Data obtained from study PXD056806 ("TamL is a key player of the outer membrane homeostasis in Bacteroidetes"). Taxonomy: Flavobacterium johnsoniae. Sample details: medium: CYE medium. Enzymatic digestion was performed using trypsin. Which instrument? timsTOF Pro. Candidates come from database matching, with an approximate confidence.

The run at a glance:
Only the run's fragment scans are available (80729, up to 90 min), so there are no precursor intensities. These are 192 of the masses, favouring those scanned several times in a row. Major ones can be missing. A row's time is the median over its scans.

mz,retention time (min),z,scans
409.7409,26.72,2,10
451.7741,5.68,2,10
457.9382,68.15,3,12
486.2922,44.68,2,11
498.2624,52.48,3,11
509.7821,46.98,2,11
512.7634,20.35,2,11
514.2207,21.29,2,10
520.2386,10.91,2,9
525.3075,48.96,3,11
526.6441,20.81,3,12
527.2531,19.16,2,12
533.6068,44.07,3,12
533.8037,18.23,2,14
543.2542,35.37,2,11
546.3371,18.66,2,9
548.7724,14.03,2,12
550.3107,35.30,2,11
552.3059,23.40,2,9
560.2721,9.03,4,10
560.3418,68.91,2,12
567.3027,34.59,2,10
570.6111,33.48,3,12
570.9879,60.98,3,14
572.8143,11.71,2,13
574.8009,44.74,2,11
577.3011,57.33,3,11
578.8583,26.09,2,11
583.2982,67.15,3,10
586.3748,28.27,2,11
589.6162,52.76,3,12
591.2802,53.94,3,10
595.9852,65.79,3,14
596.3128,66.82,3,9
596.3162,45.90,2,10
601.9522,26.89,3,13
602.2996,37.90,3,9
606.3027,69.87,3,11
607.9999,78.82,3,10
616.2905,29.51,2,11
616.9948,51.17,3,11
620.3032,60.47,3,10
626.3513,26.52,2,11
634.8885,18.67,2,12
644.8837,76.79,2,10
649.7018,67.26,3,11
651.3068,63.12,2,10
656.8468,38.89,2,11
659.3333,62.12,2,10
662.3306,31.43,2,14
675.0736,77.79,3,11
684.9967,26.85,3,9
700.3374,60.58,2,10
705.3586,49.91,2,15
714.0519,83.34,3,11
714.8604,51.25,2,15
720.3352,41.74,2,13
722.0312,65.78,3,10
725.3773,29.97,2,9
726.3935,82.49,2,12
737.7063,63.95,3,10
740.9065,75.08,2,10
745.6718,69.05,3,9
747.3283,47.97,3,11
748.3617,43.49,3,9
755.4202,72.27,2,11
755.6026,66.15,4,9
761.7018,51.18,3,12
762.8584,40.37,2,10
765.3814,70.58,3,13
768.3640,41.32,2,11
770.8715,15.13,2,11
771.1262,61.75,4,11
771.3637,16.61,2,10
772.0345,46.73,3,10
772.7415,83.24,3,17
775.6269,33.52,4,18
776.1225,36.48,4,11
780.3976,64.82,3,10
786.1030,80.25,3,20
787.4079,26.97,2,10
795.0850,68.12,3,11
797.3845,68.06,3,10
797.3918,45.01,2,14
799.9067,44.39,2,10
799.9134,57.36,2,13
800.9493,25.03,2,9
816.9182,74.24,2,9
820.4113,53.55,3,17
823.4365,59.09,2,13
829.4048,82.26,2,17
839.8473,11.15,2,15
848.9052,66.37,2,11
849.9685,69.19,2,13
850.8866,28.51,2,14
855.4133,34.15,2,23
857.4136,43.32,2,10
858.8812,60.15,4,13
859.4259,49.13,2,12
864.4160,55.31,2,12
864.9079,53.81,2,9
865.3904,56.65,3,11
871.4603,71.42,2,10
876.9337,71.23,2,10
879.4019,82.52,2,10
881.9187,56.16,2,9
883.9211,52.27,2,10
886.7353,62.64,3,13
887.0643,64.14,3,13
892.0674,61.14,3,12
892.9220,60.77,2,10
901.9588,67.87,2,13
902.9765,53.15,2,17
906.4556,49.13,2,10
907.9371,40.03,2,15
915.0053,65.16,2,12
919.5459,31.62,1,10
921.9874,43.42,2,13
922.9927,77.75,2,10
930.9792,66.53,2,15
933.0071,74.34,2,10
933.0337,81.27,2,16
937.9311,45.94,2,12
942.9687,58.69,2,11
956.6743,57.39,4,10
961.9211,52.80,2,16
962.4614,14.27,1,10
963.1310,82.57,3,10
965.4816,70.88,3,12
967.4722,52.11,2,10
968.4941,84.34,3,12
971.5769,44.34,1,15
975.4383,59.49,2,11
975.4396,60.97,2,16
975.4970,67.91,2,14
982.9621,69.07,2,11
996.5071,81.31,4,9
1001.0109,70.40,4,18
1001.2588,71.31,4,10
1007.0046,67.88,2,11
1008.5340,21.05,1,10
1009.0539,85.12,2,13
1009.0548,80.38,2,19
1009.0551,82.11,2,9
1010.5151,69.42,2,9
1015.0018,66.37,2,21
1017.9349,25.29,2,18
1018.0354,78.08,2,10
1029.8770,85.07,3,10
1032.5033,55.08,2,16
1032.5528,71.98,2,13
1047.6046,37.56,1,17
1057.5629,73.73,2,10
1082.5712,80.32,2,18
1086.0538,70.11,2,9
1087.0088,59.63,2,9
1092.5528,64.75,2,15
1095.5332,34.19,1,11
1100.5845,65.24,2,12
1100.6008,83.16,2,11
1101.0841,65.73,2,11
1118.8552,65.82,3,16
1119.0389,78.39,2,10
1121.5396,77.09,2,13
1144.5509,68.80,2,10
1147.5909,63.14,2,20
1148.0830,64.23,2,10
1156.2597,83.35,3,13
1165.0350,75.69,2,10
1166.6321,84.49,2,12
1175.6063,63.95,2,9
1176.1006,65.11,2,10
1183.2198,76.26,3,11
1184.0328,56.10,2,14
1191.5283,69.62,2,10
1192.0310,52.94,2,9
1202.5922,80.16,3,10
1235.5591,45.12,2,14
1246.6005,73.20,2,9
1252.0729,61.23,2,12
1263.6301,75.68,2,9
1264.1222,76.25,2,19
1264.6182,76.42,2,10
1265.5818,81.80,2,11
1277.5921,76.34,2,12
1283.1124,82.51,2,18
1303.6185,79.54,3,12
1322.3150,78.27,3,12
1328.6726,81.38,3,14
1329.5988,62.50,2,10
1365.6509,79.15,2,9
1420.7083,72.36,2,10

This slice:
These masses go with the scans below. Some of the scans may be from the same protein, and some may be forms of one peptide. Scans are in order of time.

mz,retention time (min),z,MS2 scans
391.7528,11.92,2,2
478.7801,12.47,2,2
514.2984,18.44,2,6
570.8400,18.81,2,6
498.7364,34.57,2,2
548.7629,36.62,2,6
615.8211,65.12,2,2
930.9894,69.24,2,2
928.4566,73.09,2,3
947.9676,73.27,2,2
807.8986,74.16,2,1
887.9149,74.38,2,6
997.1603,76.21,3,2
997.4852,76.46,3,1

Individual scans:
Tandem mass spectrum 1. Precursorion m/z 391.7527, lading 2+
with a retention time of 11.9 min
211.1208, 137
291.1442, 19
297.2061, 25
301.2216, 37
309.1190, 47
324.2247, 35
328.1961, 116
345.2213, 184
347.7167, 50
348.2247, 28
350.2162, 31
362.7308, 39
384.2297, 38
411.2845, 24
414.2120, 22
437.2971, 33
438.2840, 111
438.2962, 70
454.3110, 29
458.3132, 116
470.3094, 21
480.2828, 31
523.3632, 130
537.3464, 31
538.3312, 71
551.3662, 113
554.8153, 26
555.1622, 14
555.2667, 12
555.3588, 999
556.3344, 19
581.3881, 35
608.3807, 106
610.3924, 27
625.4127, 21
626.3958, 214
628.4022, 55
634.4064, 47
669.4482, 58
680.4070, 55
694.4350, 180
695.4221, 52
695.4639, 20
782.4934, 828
Peak labels:
345.2213,y3+ +IGR
626.3958,y6+ +IPA
438.2840,b4+
551.3662,b5+ +I
608.3807,b6+ +G
328.1961,y3-NH3+
350.2162,b3-NH3+
782.4934,parent+
Top candidate: RIPAIGR
Reliability: 95%
Source protein: ATP-dependent Clp protease ATP-binding subunit ClpA (SAMN05444388_104303, A0A1M5MU21)

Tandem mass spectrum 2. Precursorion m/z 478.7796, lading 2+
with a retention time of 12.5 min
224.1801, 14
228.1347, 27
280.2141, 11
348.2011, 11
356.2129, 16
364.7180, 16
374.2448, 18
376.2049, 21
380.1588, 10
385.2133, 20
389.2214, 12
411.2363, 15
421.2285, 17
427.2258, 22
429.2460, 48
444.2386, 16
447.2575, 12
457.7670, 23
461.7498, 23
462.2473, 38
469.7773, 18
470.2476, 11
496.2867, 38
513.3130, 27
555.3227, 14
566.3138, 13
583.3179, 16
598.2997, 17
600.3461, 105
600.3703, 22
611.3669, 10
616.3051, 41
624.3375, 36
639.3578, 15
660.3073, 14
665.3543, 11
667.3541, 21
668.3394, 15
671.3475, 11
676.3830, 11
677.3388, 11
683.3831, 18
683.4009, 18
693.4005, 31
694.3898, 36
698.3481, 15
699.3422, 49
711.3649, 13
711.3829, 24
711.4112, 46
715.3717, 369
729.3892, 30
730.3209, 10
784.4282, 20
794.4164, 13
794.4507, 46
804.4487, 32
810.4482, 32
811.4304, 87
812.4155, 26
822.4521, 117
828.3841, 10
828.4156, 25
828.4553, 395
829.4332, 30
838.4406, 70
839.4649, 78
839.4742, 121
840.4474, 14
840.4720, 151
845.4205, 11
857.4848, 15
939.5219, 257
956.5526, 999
Peak labels:
444.2386,y4+
600.3461,y5+ +R
715.3717,y6+ +D
828.4553,y7+ +L
513.3130,b4+
711.4112,b6+ +PT
356.2129,b6++
839.4742,b7+ +Q
228.1347,y2-H2O+
583.3179,y5-NH3+
698.3481,y6-NH3+
810.4482,y7-H2O+
811.4304,y7-NH3+
496.2867,b4-NH3+
693.4005,b6-H2O+
694.3898,b6-NH3+
822.4521,b7-NH3+
411.2363,b7-H2O++
469.7773,parent-H2O++
956.5526,parent+
Top candidate: KLDRPTQV
Reliability: 99%
Source protein: Lipocalin-like domain-containing protein (SAMN05444388_103242, A0A1M5KWN4)

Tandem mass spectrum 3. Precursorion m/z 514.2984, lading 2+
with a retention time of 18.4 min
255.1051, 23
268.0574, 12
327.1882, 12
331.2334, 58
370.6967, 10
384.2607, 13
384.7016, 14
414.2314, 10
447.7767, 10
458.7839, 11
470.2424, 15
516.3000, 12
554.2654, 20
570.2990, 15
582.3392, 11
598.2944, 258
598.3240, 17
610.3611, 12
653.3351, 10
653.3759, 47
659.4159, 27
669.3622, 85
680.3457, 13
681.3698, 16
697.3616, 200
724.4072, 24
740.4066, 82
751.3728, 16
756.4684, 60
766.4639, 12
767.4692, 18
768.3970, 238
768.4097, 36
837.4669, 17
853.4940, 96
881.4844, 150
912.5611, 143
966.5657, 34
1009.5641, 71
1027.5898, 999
Peak labels:
331.2334,y3+ +ALK
659.4159,y6+ +TQV
756.4684,y7+ +P
912.5611,y8+ +R
470.2424,b4+
598.2944,b5+ +Q
697.3616,b6+ +V
768.3970,b7+ +A
384.7016,b7++
881.4844,b8+ +L
447.7767,y8-H2O++
255.1051,b2-NH3+
680.3457,b6-NH3+
751.3728,b7-NH3+
570.2990,a5+
740.4066,a7+
853.4940,a8+
1027.5898,parent+
Top candidate: DRPTQVALK
Reliability: 75%
Other candidates: DRPTQVAIK (prob. 20%)
I/L variants: identical fragment masses.
Source protein: Lipocalin-like domain-containing protein (SAMN05444388_103242, A0A1M5KWN4)

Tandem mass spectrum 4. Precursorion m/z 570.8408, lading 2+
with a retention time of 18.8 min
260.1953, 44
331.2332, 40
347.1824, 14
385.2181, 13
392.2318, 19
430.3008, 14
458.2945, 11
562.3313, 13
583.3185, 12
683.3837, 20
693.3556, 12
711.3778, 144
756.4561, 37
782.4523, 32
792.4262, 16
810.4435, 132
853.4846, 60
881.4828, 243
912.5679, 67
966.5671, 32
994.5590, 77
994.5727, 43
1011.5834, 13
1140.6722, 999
Peak labels:
260.1953,y2+ +LK
331.2332,y3+ +A
430.3008,y4+ +V
756.4561,y7+ +PTQ
912.5679,y8+ +R
385.2181,b3+ +LDR
583.3185,b5+ +PT
711.3778,b6+ +Q
810.4435,b7+ +V
881.4828,b8+ +A
994.5727,b9+ +L
347.1824,b6-H2O++
792.4262,b7-H2O+
683.3837,a6+
782.4523,a7+
853.4846,a8+
966.5671,a9+
562.3313,parent-NH3++
1140.6722,parent+
Top candidate: LDRPTQVALK
Reliability: 80%
Other candidates: LDRPTQVAIK (prob. 15%)
I/L variants: identical fragment masses.
Source protein: Lipocalin-like domain-containing protein (SAMN05444388_103242, A0A1M5KWN4)

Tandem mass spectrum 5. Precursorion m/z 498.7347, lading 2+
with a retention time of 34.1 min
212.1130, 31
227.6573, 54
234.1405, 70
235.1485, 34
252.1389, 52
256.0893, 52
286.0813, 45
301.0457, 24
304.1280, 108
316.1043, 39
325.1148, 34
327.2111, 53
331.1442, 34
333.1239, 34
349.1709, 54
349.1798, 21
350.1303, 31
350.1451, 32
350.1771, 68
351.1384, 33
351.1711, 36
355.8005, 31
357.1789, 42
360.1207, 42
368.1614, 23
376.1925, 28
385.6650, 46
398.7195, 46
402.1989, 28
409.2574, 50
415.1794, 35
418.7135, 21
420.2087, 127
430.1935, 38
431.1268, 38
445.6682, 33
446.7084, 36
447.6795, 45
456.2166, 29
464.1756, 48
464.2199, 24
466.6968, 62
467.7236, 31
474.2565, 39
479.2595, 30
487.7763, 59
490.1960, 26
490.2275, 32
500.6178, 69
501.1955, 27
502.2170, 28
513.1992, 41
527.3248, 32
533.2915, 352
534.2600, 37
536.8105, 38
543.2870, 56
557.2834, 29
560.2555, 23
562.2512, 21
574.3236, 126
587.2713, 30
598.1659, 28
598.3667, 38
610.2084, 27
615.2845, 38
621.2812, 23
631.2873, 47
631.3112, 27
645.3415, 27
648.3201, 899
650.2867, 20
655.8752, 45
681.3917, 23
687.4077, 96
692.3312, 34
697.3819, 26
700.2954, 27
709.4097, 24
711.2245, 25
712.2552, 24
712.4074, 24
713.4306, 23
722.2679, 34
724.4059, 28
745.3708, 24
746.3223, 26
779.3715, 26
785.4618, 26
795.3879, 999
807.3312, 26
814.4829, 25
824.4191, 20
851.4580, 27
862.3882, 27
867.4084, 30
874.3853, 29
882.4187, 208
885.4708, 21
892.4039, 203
Peak labels:
234.1405,y2+ +SK
349.1709,y3+ +D
420.2087,y4+ +A
533.2915,y5+ +L
648.3201,y6+ +D
795.3879,y7+ +F
882.4187,y8+ +S
464.1756,b4+
402.1989,y4-H2O+
631.2873,y6-NH3+
331.1442,b3-H2O+
490.2275,parent-NH3++
415.1794,internal DLAD
Top candidate: NSFDLADSK
Reliability: 99%
Source protein: Lipocalin-like domain-containing protein (SAMN05444388_103242, A0A1M5KWN4)

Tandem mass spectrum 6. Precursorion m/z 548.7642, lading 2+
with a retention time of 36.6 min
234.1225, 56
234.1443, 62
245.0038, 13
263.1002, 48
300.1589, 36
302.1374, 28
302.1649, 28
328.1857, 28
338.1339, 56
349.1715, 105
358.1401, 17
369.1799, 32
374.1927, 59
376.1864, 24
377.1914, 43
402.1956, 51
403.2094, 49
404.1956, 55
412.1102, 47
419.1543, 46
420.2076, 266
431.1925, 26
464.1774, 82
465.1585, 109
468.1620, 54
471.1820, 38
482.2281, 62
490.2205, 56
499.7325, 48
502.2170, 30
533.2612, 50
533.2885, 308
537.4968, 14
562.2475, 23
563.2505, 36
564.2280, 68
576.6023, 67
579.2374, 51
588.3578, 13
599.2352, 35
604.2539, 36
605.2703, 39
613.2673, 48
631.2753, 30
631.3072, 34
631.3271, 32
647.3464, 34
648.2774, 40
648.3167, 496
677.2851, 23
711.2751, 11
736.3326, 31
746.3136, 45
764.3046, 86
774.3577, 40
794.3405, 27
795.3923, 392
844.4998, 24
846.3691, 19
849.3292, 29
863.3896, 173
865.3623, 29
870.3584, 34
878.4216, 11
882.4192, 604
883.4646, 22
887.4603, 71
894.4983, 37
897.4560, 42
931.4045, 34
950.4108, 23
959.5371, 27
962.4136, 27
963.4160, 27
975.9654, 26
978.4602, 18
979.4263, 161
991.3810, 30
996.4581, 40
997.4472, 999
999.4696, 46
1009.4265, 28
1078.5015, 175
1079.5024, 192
Against scan 5, this peptide measures about 100.06 Da heavier. Shared peaks include scan 5's y2+, y3+, y4+, y5+, y6+, y7+ and y8+. Moved by the same mass: scan 5's b4+ to 564.2280 (b5+ here).
Peak labels:
234.1443,y2+ +SK
349.1715,y3+ +D
420.2076,y4+ +A
533.2885,y5+ +L
648.3167,y6+ +D
795.3923,y7+ +F
882.4192,y8+ +S
997.4472,y9+ +N(deam)
302.1374,b3+ +VN(deam)S
564.2280,b5+ +FD
863.3896,b8+ +LAD
950.4108,b9+ +S
402.1956,y4-H2O+
979.4263,y9-H2O+
490.2205,y9-H2O++
431.1925,b4-H2O+
263.1002,internal FD
376.1864,internal FDL
465.1585,internal N(deam)SFD
Top candidate: VN(deam)SFDLADSK
Reliability: 98%
Source protein: Lipocalin-like domain-containing protein (SAMN05444388_103242, A0A1M5KWN4)

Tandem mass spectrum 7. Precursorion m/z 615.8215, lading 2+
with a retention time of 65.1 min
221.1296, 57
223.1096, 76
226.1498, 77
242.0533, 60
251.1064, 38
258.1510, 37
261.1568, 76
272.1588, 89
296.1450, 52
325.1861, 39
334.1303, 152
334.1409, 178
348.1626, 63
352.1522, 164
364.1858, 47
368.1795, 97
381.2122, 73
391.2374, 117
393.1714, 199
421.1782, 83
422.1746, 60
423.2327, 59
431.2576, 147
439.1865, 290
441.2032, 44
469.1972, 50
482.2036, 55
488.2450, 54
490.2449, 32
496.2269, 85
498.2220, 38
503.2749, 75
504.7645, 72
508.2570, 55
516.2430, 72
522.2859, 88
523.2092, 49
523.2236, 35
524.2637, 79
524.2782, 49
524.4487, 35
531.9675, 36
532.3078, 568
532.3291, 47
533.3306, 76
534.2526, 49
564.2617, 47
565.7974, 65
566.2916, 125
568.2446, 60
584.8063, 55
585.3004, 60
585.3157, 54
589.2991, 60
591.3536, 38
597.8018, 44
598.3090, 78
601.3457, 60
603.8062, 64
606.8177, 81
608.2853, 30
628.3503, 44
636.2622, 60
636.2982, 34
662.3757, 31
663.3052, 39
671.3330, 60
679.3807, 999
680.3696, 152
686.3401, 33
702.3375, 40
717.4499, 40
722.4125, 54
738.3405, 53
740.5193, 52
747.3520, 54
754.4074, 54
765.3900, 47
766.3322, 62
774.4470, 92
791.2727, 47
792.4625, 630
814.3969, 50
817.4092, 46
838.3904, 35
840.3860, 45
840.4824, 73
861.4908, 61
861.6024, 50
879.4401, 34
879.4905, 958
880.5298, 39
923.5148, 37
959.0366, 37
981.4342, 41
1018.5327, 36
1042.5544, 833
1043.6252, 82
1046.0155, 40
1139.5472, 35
Peak labels:
261.1568,y3+ +GGK
431.2576,y5+ +GL
532.3078,y6+ +T
679.3807,y7+ +F
792.4625,y8+ +L
879.4905,y9+ +S
1042.5544,y10+ +Y
352.1522,b3+ +TSY
439.1865,b4+ +S
774.4470,y8-H2O+
861.4908,y9-H2O+
334.1409,b3-H2O+
421.1782,b4-H2O+
534.2526,b5-H2O+
606.8177,parent-H2O++
272.1588,internal TGL
364.1858,internal YSL
Top candidate: TSYSLFTGLGGK
Reliability: 99%
Source protein: Ferredoxin subunit of nitrite reductase or a ring-hydroxylating dioxygenase (SAMN05444388_101341, A0A1M5GBM2)

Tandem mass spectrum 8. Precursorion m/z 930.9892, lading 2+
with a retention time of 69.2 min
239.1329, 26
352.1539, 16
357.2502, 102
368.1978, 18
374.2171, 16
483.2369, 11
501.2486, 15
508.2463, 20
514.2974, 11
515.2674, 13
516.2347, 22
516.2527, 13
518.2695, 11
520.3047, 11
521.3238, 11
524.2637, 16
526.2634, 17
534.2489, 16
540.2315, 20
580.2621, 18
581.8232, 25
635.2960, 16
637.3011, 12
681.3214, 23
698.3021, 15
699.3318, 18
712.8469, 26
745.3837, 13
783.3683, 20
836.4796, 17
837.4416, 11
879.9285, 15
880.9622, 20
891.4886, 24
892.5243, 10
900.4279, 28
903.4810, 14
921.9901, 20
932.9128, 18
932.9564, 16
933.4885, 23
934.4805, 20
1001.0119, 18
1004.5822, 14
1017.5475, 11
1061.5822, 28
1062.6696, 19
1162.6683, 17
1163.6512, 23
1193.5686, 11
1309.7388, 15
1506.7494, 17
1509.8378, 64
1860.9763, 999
Against scan 7, the neutral mass is about 630.34 Da heavier. Recurring here: scan 7's b3+. Moved by the same mass: that scan's y3+ to 891.4886 (y8+ here), y5+ to 1061.5822 (y10+ here), y6+ to 1162.6683 (y11+ here), y7+ to 1309.7388 (y12+ here), y9+ to 1509.8378 (y14+ here).
Peak labels:
357.2502,y3+ +PLK
520.3047,y4+ +Y
891.4886,y8+
1004.5822,y9+ +L
1061.5822,y10+ +G
1162.6683,y11+ +T
581.8232,y11++
1309.7388,y12+ +F
1509.8378,y14+ +SL
352.1539,b3+ +TSY
699.3318,b6+ +SLF
534.2489,b5-H2O+
681.3214,b6-H2O+
921.9901,parent-H2O++
1860.9763,parent+
Top candidate: TSYSLFTGLGGKEYPLK
Reliability: 99%
Source protein: Ferredoxin subunit of nitrite reductase or a ring-hydroxylating dioxygenase (SAMN05444388_101341, A0A1M5GBM2)

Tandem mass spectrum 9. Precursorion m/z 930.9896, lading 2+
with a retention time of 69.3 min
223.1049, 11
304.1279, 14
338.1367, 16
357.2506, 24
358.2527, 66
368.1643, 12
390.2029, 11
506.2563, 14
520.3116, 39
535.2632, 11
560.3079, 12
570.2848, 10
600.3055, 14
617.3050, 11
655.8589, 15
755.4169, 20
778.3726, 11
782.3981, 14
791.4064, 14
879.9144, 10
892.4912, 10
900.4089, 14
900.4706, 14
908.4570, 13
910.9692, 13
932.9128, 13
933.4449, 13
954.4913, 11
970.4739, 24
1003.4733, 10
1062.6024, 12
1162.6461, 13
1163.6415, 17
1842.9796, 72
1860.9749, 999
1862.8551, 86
The same precursor as scan 8 and at about the same time. The peaks in common include that scan's y3+, y4+ and y11+.
Peak labels:
357.2506,y3+ +PLK
520.3116,y4+ +Y
1162.6461,y11+
755.4169,y14++ +SLF
970.4739,b9+
1860.9749,parent+
1163.6415,y11+ isotope
Top candidate: TSYSLFTGLGGKEYPLK
Reliability: 90%
Source protein: Ferredoxin subunit of nitrite reductase or a ring-hydroxylating dioxygenase (SAMN05444388_101341, A0A1M5GBM2)

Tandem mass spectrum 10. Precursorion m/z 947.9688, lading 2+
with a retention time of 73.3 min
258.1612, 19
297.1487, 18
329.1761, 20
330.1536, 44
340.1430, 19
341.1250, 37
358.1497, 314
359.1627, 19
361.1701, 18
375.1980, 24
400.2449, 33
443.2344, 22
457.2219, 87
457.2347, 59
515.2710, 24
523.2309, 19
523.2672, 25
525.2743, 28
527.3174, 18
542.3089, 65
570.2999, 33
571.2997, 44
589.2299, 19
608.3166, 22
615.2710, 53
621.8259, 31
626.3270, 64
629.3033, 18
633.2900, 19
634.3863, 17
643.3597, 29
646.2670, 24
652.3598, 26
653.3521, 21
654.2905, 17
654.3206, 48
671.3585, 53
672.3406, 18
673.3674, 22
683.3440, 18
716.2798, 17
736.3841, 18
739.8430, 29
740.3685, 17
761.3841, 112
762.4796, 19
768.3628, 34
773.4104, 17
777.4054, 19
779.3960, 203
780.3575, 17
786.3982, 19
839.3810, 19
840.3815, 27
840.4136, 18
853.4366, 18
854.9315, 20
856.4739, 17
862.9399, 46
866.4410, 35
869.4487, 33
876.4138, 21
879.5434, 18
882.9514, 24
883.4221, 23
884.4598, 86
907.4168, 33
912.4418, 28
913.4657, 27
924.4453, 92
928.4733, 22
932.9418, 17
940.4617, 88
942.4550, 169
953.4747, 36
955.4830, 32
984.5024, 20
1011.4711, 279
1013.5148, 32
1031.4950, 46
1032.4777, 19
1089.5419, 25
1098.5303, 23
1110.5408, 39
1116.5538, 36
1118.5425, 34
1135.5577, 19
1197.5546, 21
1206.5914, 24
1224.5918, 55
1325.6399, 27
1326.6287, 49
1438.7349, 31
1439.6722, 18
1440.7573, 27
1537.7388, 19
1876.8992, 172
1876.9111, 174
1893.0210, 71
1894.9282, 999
Peak labels:
779.3960,y7+
942.4550,y8+ +Y
1011.4711,y9+ +S(-h2o)
1110.5408,y10+ +V
1224.5918,y11+ +N
1325.6399,y12+ +T
1438.7349,y13+ +L
358.1497,b3+ +GNW
457.2219,b4+ +V
570.2999,b5+ +L
671.3585,b6+ +T
884.4598,b8+ +NV
953.4747,b9+ +S(-h2o)
1116.5538,b10+ +Y
761.3841,y7-H2O+
924.4453,y8-H2O+
1206.5914,y11-H2O+
853.4366,y15-H2O++
340.1430,b3-H2O+
341.1250,b3-NH3+
653.3521,b6-H2O+
654.3206,b6-NH3+
768.3628,b7-NH3+
866.4410,b8-H2O+
1098.5303,b10-H2O+
330.1536,a3+
542.3089,a5+
643.3597,a6+
1894.9282,parent+
633.2900,internal PGSDYI
Top candidate: GNWVLTNVS(-h2o)YPGSDYIK
Reliability: 90%
Source protein: Lipocalin-like domain-containing protein (SAMN05444388_103242, A0A1M5KWN4)

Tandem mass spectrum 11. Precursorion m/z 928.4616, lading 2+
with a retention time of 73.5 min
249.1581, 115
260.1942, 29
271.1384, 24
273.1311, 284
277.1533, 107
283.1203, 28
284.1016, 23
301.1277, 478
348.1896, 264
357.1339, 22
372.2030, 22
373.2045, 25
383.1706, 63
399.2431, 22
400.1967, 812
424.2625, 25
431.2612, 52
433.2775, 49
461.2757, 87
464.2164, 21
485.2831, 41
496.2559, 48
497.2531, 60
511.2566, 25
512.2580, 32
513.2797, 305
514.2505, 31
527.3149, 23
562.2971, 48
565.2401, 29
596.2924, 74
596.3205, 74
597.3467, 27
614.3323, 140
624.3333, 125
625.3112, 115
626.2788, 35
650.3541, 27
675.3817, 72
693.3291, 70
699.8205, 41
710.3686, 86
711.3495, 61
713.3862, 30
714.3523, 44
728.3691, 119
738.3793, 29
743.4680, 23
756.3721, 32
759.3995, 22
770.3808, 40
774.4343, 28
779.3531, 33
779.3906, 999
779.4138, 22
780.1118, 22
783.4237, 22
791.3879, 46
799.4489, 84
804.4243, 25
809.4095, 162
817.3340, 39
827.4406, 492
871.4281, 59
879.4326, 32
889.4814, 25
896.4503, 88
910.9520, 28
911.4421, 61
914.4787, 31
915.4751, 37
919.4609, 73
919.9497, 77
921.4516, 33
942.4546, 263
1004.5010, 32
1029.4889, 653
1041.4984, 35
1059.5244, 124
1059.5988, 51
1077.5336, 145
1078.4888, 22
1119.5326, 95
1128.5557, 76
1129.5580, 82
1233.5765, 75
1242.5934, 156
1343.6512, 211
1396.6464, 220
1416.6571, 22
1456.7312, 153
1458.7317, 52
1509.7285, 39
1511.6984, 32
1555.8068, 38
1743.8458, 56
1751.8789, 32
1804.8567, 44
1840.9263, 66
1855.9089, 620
Relative to scan 10, this peptide measures about 39.01 Da lighter. Shared peaks include that scan's y7+ and y8+. Moved by the same mass: scan 10's b9+ to 914.4787 (b8+ here), b10+ to 1077.5336 (b9+ here).
Peak labels:
260.1942,y2+ +IK
625.3112,y5+ +SDY
779.3906,y7+ +PG
942.4546,y8+ +Y
1029.4889,y9+ +S
1128.5557,y10+ +V
1242.5934,y11+ +N
1343.6512,y12+ +T
1456.7312,y13+ +L
1555.8068,y14+ +V
871.4281,y15++ +W
301.1277,b2+ +NW
400.1967,b3+ +V
513.2797,b4+ +L
614.3323,b5+ +T
728.3691,b6+ +N
827.4406,b7+ +V
914.4787,b8+ +S
1077.5336,b9+ +Y
283.1203,b2-H2O+
284.1016,b2-NH3+
383.1706,b3-NH3+
496.2559,b4-NH3+
596.3205,b5-H2O+
710.3686,b6-H2O+
711.3495,b6-NH3+
896.4503,b8-H2O+
1059.5244,b9-H2O+
1416.6571,b13-NH3+
273.1311,a2+
372.2030,a3+
485.2831,a4+
799.4489,a7+
919.4609,parent-H2O++
919.9497,parent-NH3++
1855.9089,parent+
249.1581,internal YI-CO
277.1533,internal YI
464.2164,internal NVSY
1129.5580,y10+ isotope
Top candidate: NWVLTNVSYPGSDYIK
Reliability: 99%
Source protein: Lipocalin-like domain-containing protein (SAMN05444388_103242, A0A1M5KWN4)

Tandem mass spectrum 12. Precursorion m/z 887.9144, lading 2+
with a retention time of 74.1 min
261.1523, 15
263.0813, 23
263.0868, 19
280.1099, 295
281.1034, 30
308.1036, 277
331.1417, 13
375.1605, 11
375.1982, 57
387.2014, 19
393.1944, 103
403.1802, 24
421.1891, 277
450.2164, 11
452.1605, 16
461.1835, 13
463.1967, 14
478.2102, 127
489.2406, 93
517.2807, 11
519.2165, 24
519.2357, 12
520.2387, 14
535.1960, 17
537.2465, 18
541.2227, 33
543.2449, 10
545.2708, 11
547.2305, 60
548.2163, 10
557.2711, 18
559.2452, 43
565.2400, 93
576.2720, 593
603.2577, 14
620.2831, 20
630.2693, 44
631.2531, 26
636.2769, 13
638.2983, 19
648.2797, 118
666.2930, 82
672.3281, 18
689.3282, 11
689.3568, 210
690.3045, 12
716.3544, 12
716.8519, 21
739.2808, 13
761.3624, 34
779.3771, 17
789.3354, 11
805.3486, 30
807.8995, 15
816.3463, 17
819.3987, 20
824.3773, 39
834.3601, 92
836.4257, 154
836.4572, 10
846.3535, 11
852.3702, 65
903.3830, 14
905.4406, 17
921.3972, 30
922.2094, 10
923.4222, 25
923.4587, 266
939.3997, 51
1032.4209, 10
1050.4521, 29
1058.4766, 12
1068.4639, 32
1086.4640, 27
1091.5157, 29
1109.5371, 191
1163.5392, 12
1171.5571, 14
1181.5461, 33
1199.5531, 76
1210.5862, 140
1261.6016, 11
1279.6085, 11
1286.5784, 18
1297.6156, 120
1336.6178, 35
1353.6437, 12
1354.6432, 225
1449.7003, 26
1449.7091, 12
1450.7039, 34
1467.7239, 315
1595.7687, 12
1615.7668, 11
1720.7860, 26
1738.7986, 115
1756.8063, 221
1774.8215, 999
Peak labels:
261.1523,y2+ +NK
375.1982,y3+ +N
489.2406,y4+ +N
576.2720,y5+ +S
689.3568,y6+ +I
836.4257,y7+ +F
923.4587,y8+ +S
1109.5371,y9+ +W
1210.5862,y10+ +T
1297.6156,y11+ +S
1354.6432,y12+ +G
1467.7239,y13+ +I
807.8995,y14++ +F
308.1036,b2+ +C(cam)F
421.1891,b3+ +I
478.2102,b4+ +G
565.2400,b5+ +S
666.2930,b6+ +T
852.3702,b7+ +W
939.3997,b8+ +S
1086.4640,b9+ +F
1199.5531,b10+ +I
1286.5784,b11+ +S
559.2452,y5-NH3+
672.3281,y6-NH3+
819.3987,y7-NH3+
905.4406,y8-H2O+
1091.5157,y9-H2O+
1279.6085,y11-H2O+
1336.6178,y12-H2O+
1449.7091,y13-H2O+
1450.7039,y13-NH3+
403.1802,b3-H2O+
547.2305,b5-H2O+
648.2797,b6-H2O+
834.3601,b7-H2O+
921.3972,b8-H2O+
1068.4639,b9-H2O+
1181.5461,b10-H2O+
280.1099,a2+
393.1944,a3+
450.2164,a4+
537.2465,a5+
638.2983,a6+
824.3773,a7+
1058.4766,a9+
1171.5571,a10+
1774.8215,parent+
Top candidate: C(cam)FIGSTWSFISNNNK
Reliability: 99%
Source protein: Lipocalin-like domain-containing protein (SAMN05444388_103242, A0A1M5KWN4)

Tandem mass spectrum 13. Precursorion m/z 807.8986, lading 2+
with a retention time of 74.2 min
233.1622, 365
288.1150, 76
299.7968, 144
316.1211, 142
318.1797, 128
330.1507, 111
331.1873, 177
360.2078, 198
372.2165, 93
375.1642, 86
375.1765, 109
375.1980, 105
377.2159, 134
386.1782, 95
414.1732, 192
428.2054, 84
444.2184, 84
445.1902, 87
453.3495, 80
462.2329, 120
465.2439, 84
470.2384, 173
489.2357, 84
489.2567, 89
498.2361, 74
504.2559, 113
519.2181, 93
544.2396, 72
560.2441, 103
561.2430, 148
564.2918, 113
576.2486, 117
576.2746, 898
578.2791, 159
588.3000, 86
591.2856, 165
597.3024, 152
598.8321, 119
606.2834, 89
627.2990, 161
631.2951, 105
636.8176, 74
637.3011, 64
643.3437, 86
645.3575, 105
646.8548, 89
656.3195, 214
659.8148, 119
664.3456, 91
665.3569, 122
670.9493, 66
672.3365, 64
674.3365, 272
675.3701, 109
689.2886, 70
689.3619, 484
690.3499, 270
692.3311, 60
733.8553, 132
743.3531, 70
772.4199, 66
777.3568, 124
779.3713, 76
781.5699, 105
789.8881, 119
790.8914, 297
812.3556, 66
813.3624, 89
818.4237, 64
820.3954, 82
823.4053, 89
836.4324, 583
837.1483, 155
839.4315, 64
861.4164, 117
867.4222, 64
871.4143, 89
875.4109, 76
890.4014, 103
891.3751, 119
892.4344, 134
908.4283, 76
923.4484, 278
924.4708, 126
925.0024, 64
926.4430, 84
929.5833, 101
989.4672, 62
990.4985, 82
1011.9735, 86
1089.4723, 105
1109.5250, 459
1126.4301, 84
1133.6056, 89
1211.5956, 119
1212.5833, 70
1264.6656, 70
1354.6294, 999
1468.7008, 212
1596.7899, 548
Against scan 12, the neutral mass is about 160.03 Da lighter. Shared peaks include scan 12's y3+, y4+, y5+, y6+, y7+, y8+ and y9+. Moved by the same mass: scan 12's b4+ to 318.1797 (b3+ here), b7+ to 692.3311 (b6+ here), b8+ to 779.3713 (b7+ here), b9+ to 926.4430 (b8+ here).
Peak labels:
375.1980,y3+ +NNK
489.2357,y4+ +N
576.2746,y5+ +S
689.3619,y6+ +I
836.4324,y7+ +F
923.4484,y8+ +S
462.2329,y8++
1109.5250,y9+ +W
318.1797,b3+ +FIG
692.3311,b6+ +STW
779.3713,b7+ +S
926.4430,b8+ +F
1354.6294,b12+
1468.7008,b13+ +N
672.3365,y6-NH3+
818.4237,y7-H2O+
674.3365,b6-H2O+
908.4283,b8-H2O+
233.1622,a2+
664.3456,a6+
375.1642,internal STW
Top candidate: FIGSTWSFISNNNK
Reliability: 99%
Source protein: Lipocalin-like domain-containing protein (SAMN05444388_103242, A0A1M5KWN4)

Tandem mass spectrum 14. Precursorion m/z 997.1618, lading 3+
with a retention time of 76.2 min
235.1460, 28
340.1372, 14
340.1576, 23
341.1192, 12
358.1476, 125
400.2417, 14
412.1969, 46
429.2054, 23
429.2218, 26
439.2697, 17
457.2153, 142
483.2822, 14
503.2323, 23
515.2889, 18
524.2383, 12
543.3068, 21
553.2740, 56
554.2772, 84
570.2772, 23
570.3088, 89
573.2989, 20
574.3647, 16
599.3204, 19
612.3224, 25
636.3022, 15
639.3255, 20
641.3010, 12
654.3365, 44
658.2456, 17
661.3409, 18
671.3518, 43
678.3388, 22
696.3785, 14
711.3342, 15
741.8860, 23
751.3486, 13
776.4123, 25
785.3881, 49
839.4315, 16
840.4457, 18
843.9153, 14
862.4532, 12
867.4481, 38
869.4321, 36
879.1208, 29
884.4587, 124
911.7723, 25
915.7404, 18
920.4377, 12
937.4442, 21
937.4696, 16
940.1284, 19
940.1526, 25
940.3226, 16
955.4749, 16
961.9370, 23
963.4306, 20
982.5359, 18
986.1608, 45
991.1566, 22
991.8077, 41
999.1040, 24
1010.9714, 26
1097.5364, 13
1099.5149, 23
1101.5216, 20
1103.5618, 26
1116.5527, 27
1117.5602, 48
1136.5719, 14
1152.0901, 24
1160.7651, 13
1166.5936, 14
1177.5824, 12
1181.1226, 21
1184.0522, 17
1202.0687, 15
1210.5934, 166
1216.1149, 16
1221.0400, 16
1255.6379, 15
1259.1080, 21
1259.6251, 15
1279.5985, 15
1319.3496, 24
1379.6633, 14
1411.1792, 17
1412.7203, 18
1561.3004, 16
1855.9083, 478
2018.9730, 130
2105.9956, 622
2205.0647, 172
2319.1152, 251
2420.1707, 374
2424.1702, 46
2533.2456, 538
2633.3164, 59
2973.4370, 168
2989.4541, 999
Against scan 10, this peptide measures about 1094.54 Da heavier. The peaks in common include that scan's b3+, b4+, b5+, b6+ and b8+. Moved by the same mass: scan 10's y9+ to 2105.9956 (y19+ here), y10+ to 2205.0647 (y20+ here), y11+ to 2319.1152 (y21+ here), y12+ to 2420.1707 (y22+ here), y13+ to 2533.2456 (y23+ here).
Peak labels:
612.3224,y11++
1855.9083,y17+
2018.9730,y18+ +Y
2105.9956,y19+ +S
2205.0647,y20+ +V
2319.1152,y21+ +N
2420.1707,y22+ +T
1210.5934,y22++
2533.2456,y23+ +L
358.1476,b3+ +GNW
457.2153,b4+ +V
570.3088,b5+ +L
671.3518,b6+ +T
785.3881,b7+ +N
884.4587,b8+ +V
515.2889,y5-H2O+
741.8860,y13-NH3++
1202.0687,y22-NH3++
340.1372,b3-H2O+
341.1192,b3-NH3+
553.2740,b5-NH3+
654.3365,b6-NH3+
867.4481,b8-NH3+
1116.5527,b10-H2O+
429.2218,a4+
991.1566,parent-H2O+++
2989.4541,parent+
Top candidate: GNWVLTNVSYPGSDYIKVNSFDLADSK
Reliability: 90%
Source protein: Lipocalin-like domain-containing protein (SAMN05444388_103242, A0A1M5KWN4)

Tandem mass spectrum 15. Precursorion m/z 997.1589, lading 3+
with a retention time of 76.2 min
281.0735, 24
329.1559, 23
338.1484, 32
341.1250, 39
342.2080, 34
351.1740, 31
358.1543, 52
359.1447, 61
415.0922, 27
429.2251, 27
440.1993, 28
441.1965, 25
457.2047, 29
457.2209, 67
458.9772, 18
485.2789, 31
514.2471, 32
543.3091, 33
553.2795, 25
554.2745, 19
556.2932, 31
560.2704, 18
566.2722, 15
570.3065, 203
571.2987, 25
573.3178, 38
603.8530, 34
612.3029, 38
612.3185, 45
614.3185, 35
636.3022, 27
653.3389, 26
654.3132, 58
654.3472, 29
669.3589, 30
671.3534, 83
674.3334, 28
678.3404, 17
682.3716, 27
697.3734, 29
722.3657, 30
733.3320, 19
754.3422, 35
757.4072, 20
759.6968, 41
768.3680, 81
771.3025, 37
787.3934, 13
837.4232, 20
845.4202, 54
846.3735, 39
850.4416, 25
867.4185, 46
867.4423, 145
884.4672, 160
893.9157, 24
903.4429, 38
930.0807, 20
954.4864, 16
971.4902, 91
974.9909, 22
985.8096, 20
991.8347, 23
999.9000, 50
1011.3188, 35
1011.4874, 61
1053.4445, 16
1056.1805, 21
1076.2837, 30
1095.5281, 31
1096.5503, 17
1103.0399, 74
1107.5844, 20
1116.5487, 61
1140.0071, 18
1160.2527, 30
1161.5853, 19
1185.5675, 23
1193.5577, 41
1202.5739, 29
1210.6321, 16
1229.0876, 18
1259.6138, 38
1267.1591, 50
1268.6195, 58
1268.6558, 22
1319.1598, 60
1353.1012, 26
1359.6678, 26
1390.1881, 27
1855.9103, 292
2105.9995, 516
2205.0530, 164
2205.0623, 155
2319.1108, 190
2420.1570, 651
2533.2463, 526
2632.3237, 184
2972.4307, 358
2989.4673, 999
Same precursor as scan 14 and at about the same time. Shared peaks include that scan's b8+, y11++, y17+, y19+, y20+, y21+, y22+ and y23+.
Peak labels:
1095.5281,y10+
612.3185,y11++ +K
1855.9103,y17+
2105.9995,y19+ +SY
2205.0623,y20+ +V
1103.0399,y20++
2319.1108,y21+ +N
2420.1570,y22+ +T
2533.2463,y23+ +L
2632.3237,y24+ +V
358.1543,b3+ +GNW
457.2209,b4+ +V
570.3065,b5+ +L
671.3534,b6+ +T
884.4672,b8+ +NV
971.4902,b9+ +S
1229.0876,b22++
341.1250,b3-NH3+
440.1993,b4-NH3+
553.2795,b5-NH3+
653.3389,b6-H2O+
768.3680,b7-NH3+
867.4423,b8-NH3+
1116.5487,b10-H2O+
429.2251,a4+
2989.4673,parent+
Top candidate: GNWVLTNVSYPGSDYIKVNSFDLADSK
Reliability: 90%
Source protein: Lipocalin-like domain-containing protein (SAMN05444388_103242, A0A1M5KWN4)

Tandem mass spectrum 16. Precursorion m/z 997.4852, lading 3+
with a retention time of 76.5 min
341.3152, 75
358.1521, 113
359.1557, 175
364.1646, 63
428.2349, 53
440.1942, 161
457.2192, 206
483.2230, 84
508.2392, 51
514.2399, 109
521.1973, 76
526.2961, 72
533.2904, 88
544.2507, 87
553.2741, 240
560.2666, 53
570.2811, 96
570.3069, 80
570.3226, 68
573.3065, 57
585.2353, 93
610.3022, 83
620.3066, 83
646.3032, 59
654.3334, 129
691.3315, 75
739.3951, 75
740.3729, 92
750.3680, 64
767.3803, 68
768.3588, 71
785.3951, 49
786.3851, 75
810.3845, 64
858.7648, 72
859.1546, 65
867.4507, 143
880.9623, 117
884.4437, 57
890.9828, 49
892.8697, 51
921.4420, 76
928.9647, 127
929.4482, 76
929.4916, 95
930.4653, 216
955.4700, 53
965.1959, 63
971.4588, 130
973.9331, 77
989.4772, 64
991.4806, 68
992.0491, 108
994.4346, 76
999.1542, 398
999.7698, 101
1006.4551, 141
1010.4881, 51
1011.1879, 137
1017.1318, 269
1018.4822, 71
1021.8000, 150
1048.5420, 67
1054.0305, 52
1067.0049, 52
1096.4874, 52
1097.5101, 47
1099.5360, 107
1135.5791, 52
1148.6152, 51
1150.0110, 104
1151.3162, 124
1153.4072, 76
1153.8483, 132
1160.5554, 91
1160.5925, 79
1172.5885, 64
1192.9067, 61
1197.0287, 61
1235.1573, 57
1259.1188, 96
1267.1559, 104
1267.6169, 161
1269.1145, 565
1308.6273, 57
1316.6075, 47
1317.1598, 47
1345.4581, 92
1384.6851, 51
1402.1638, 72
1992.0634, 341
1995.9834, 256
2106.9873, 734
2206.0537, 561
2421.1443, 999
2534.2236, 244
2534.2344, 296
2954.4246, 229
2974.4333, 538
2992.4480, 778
Relative to scan 14, this peptide measures about 0.97 Da heavier. Shared peaks include scan 14's b3+, b4+, b5+ and b7+. Moved by the same mass: that scan's y19+ to 2106.9873, y20+ to 2206.0537, y22+ to 2421.1443, y23+ to 2534.2344.
Peak labels:
533.2904,y5+
1010.4881,y18++
2106.9873,y19+ +S
2206.0537,y20+ +V
1160.5554,y21++ +N
2421.1443,y22+ +T
2534.2344,y23+ +L
1267.6169,y23++
1317.1598,y24++ +V
358.1521,b3+ +GNW
457.2192,b4+ +V
570.3069,b5+ +L
785.3951,b7+ +TN
1259.1188,y23-NH3++
1308.6273,y24-NH3++
440.1942,b4-NH3+
553.2741,b5-NH3+
654.3334,b6-NH3+
767.3803,b7-H2O+
768.3588,b7-NH3+
991.4806,parent-H2O+++
Top candidate: GNWVLTNVSYPGSDYIKVN(deam)SFDLADSK
Reliability: 75%
Source protein: Lipocalin-like domain-containing protein (SAMN05444388_103242, A0A1M5KWN4), if the peptide is right

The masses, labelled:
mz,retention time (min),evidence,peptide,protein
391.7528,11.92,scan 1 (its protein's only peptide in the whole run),RIPAIGR,ATP-dependent Clp protease ATP-binding subunit ClpA (A0A1M5MU21) (rests on one peptide)
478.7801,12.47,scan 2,KLDRPTQV,Lipocalin-like domain-containing protein (A0A1M5KWN4)
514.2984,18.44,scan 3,DRPTQVALK (I or L uncertain),Lipocalin-like domain-containing protein (A0A1M5KWN4)
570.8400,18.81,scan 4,LDRPTQVALK (I or L uncertain),Lipocalin-like domain-containing protein (A0A1M5KWN4)
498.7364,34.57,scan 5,NSFDLADSK,Lipocalin-like domain-containing protein (A0A1M5KWN4)
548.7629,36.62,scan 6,VN(deam)SFDLADSK,Lipocalin-like domain-containing protein (A0A1M5KWN4)
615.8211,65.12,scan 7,TSYSLFTGLGGK,Ferredoxin subunit of nitrite reductase or a ring-hydroxylating dioxygenase (A0A1M5GBM2)
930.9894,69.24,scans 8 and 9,TSYSLFTGLGGKEYPLK,Ferredoxin subunit of nitrite reductase or a ring-hydroxylating dioxygenase (A0A1M5GBM2)
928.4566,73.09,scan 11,NWVLTNVSYPGSDYIK,Lipocalin-like domain-containing protein (A0A1M5KWN4)
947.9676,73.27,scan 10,GNWVLTNVS(-h2o)YPGSDYIK,Lipocalin-like domain-containing protein (A0A1M5KWN4)
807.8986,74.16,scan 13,FIGSTWSFISNNNK,Lipocalin-like domain-containing protein (A0A1M5KWN4)
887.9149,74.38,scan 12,C(cam)FIGSTWSFISNNNK,Lipocalin-like domain-containing protein (A0A1M5KWN4)
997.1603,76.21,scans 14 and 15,GNWVLTNVSYPGSDYIKVNSFDLADSK,Lipocalin-like domain-containing protein (A0A1M5KWN4)
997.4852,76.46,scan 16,GNWVLTNVSYPGSDYIKVN(deam)SFDLADSK (uncertain),"Lipocalin-like domain-containing protein (A0A1M5KWN4), if the peptide is right"

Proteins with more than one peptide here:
- Scans 2, 3, 4, 5, 6, 10, 11, 12, 13, 14 and 15: 10 peptides of Lipocalin-like domain-containing protein (SAMN05444388_103242, A0A1M5KWN4). These scans cover residues 33-85 of its 165 residues. Scan 16 may belong here too.
- Scans 7, 8 and 9: 2 peptides of Ferredoxin subunit of nitrite reductase or a ring-hydroxylating dioxygenase (SAMN05444388_101341, A0A1M5GBM2). These scans cover residues 106-122 of its 137 residues.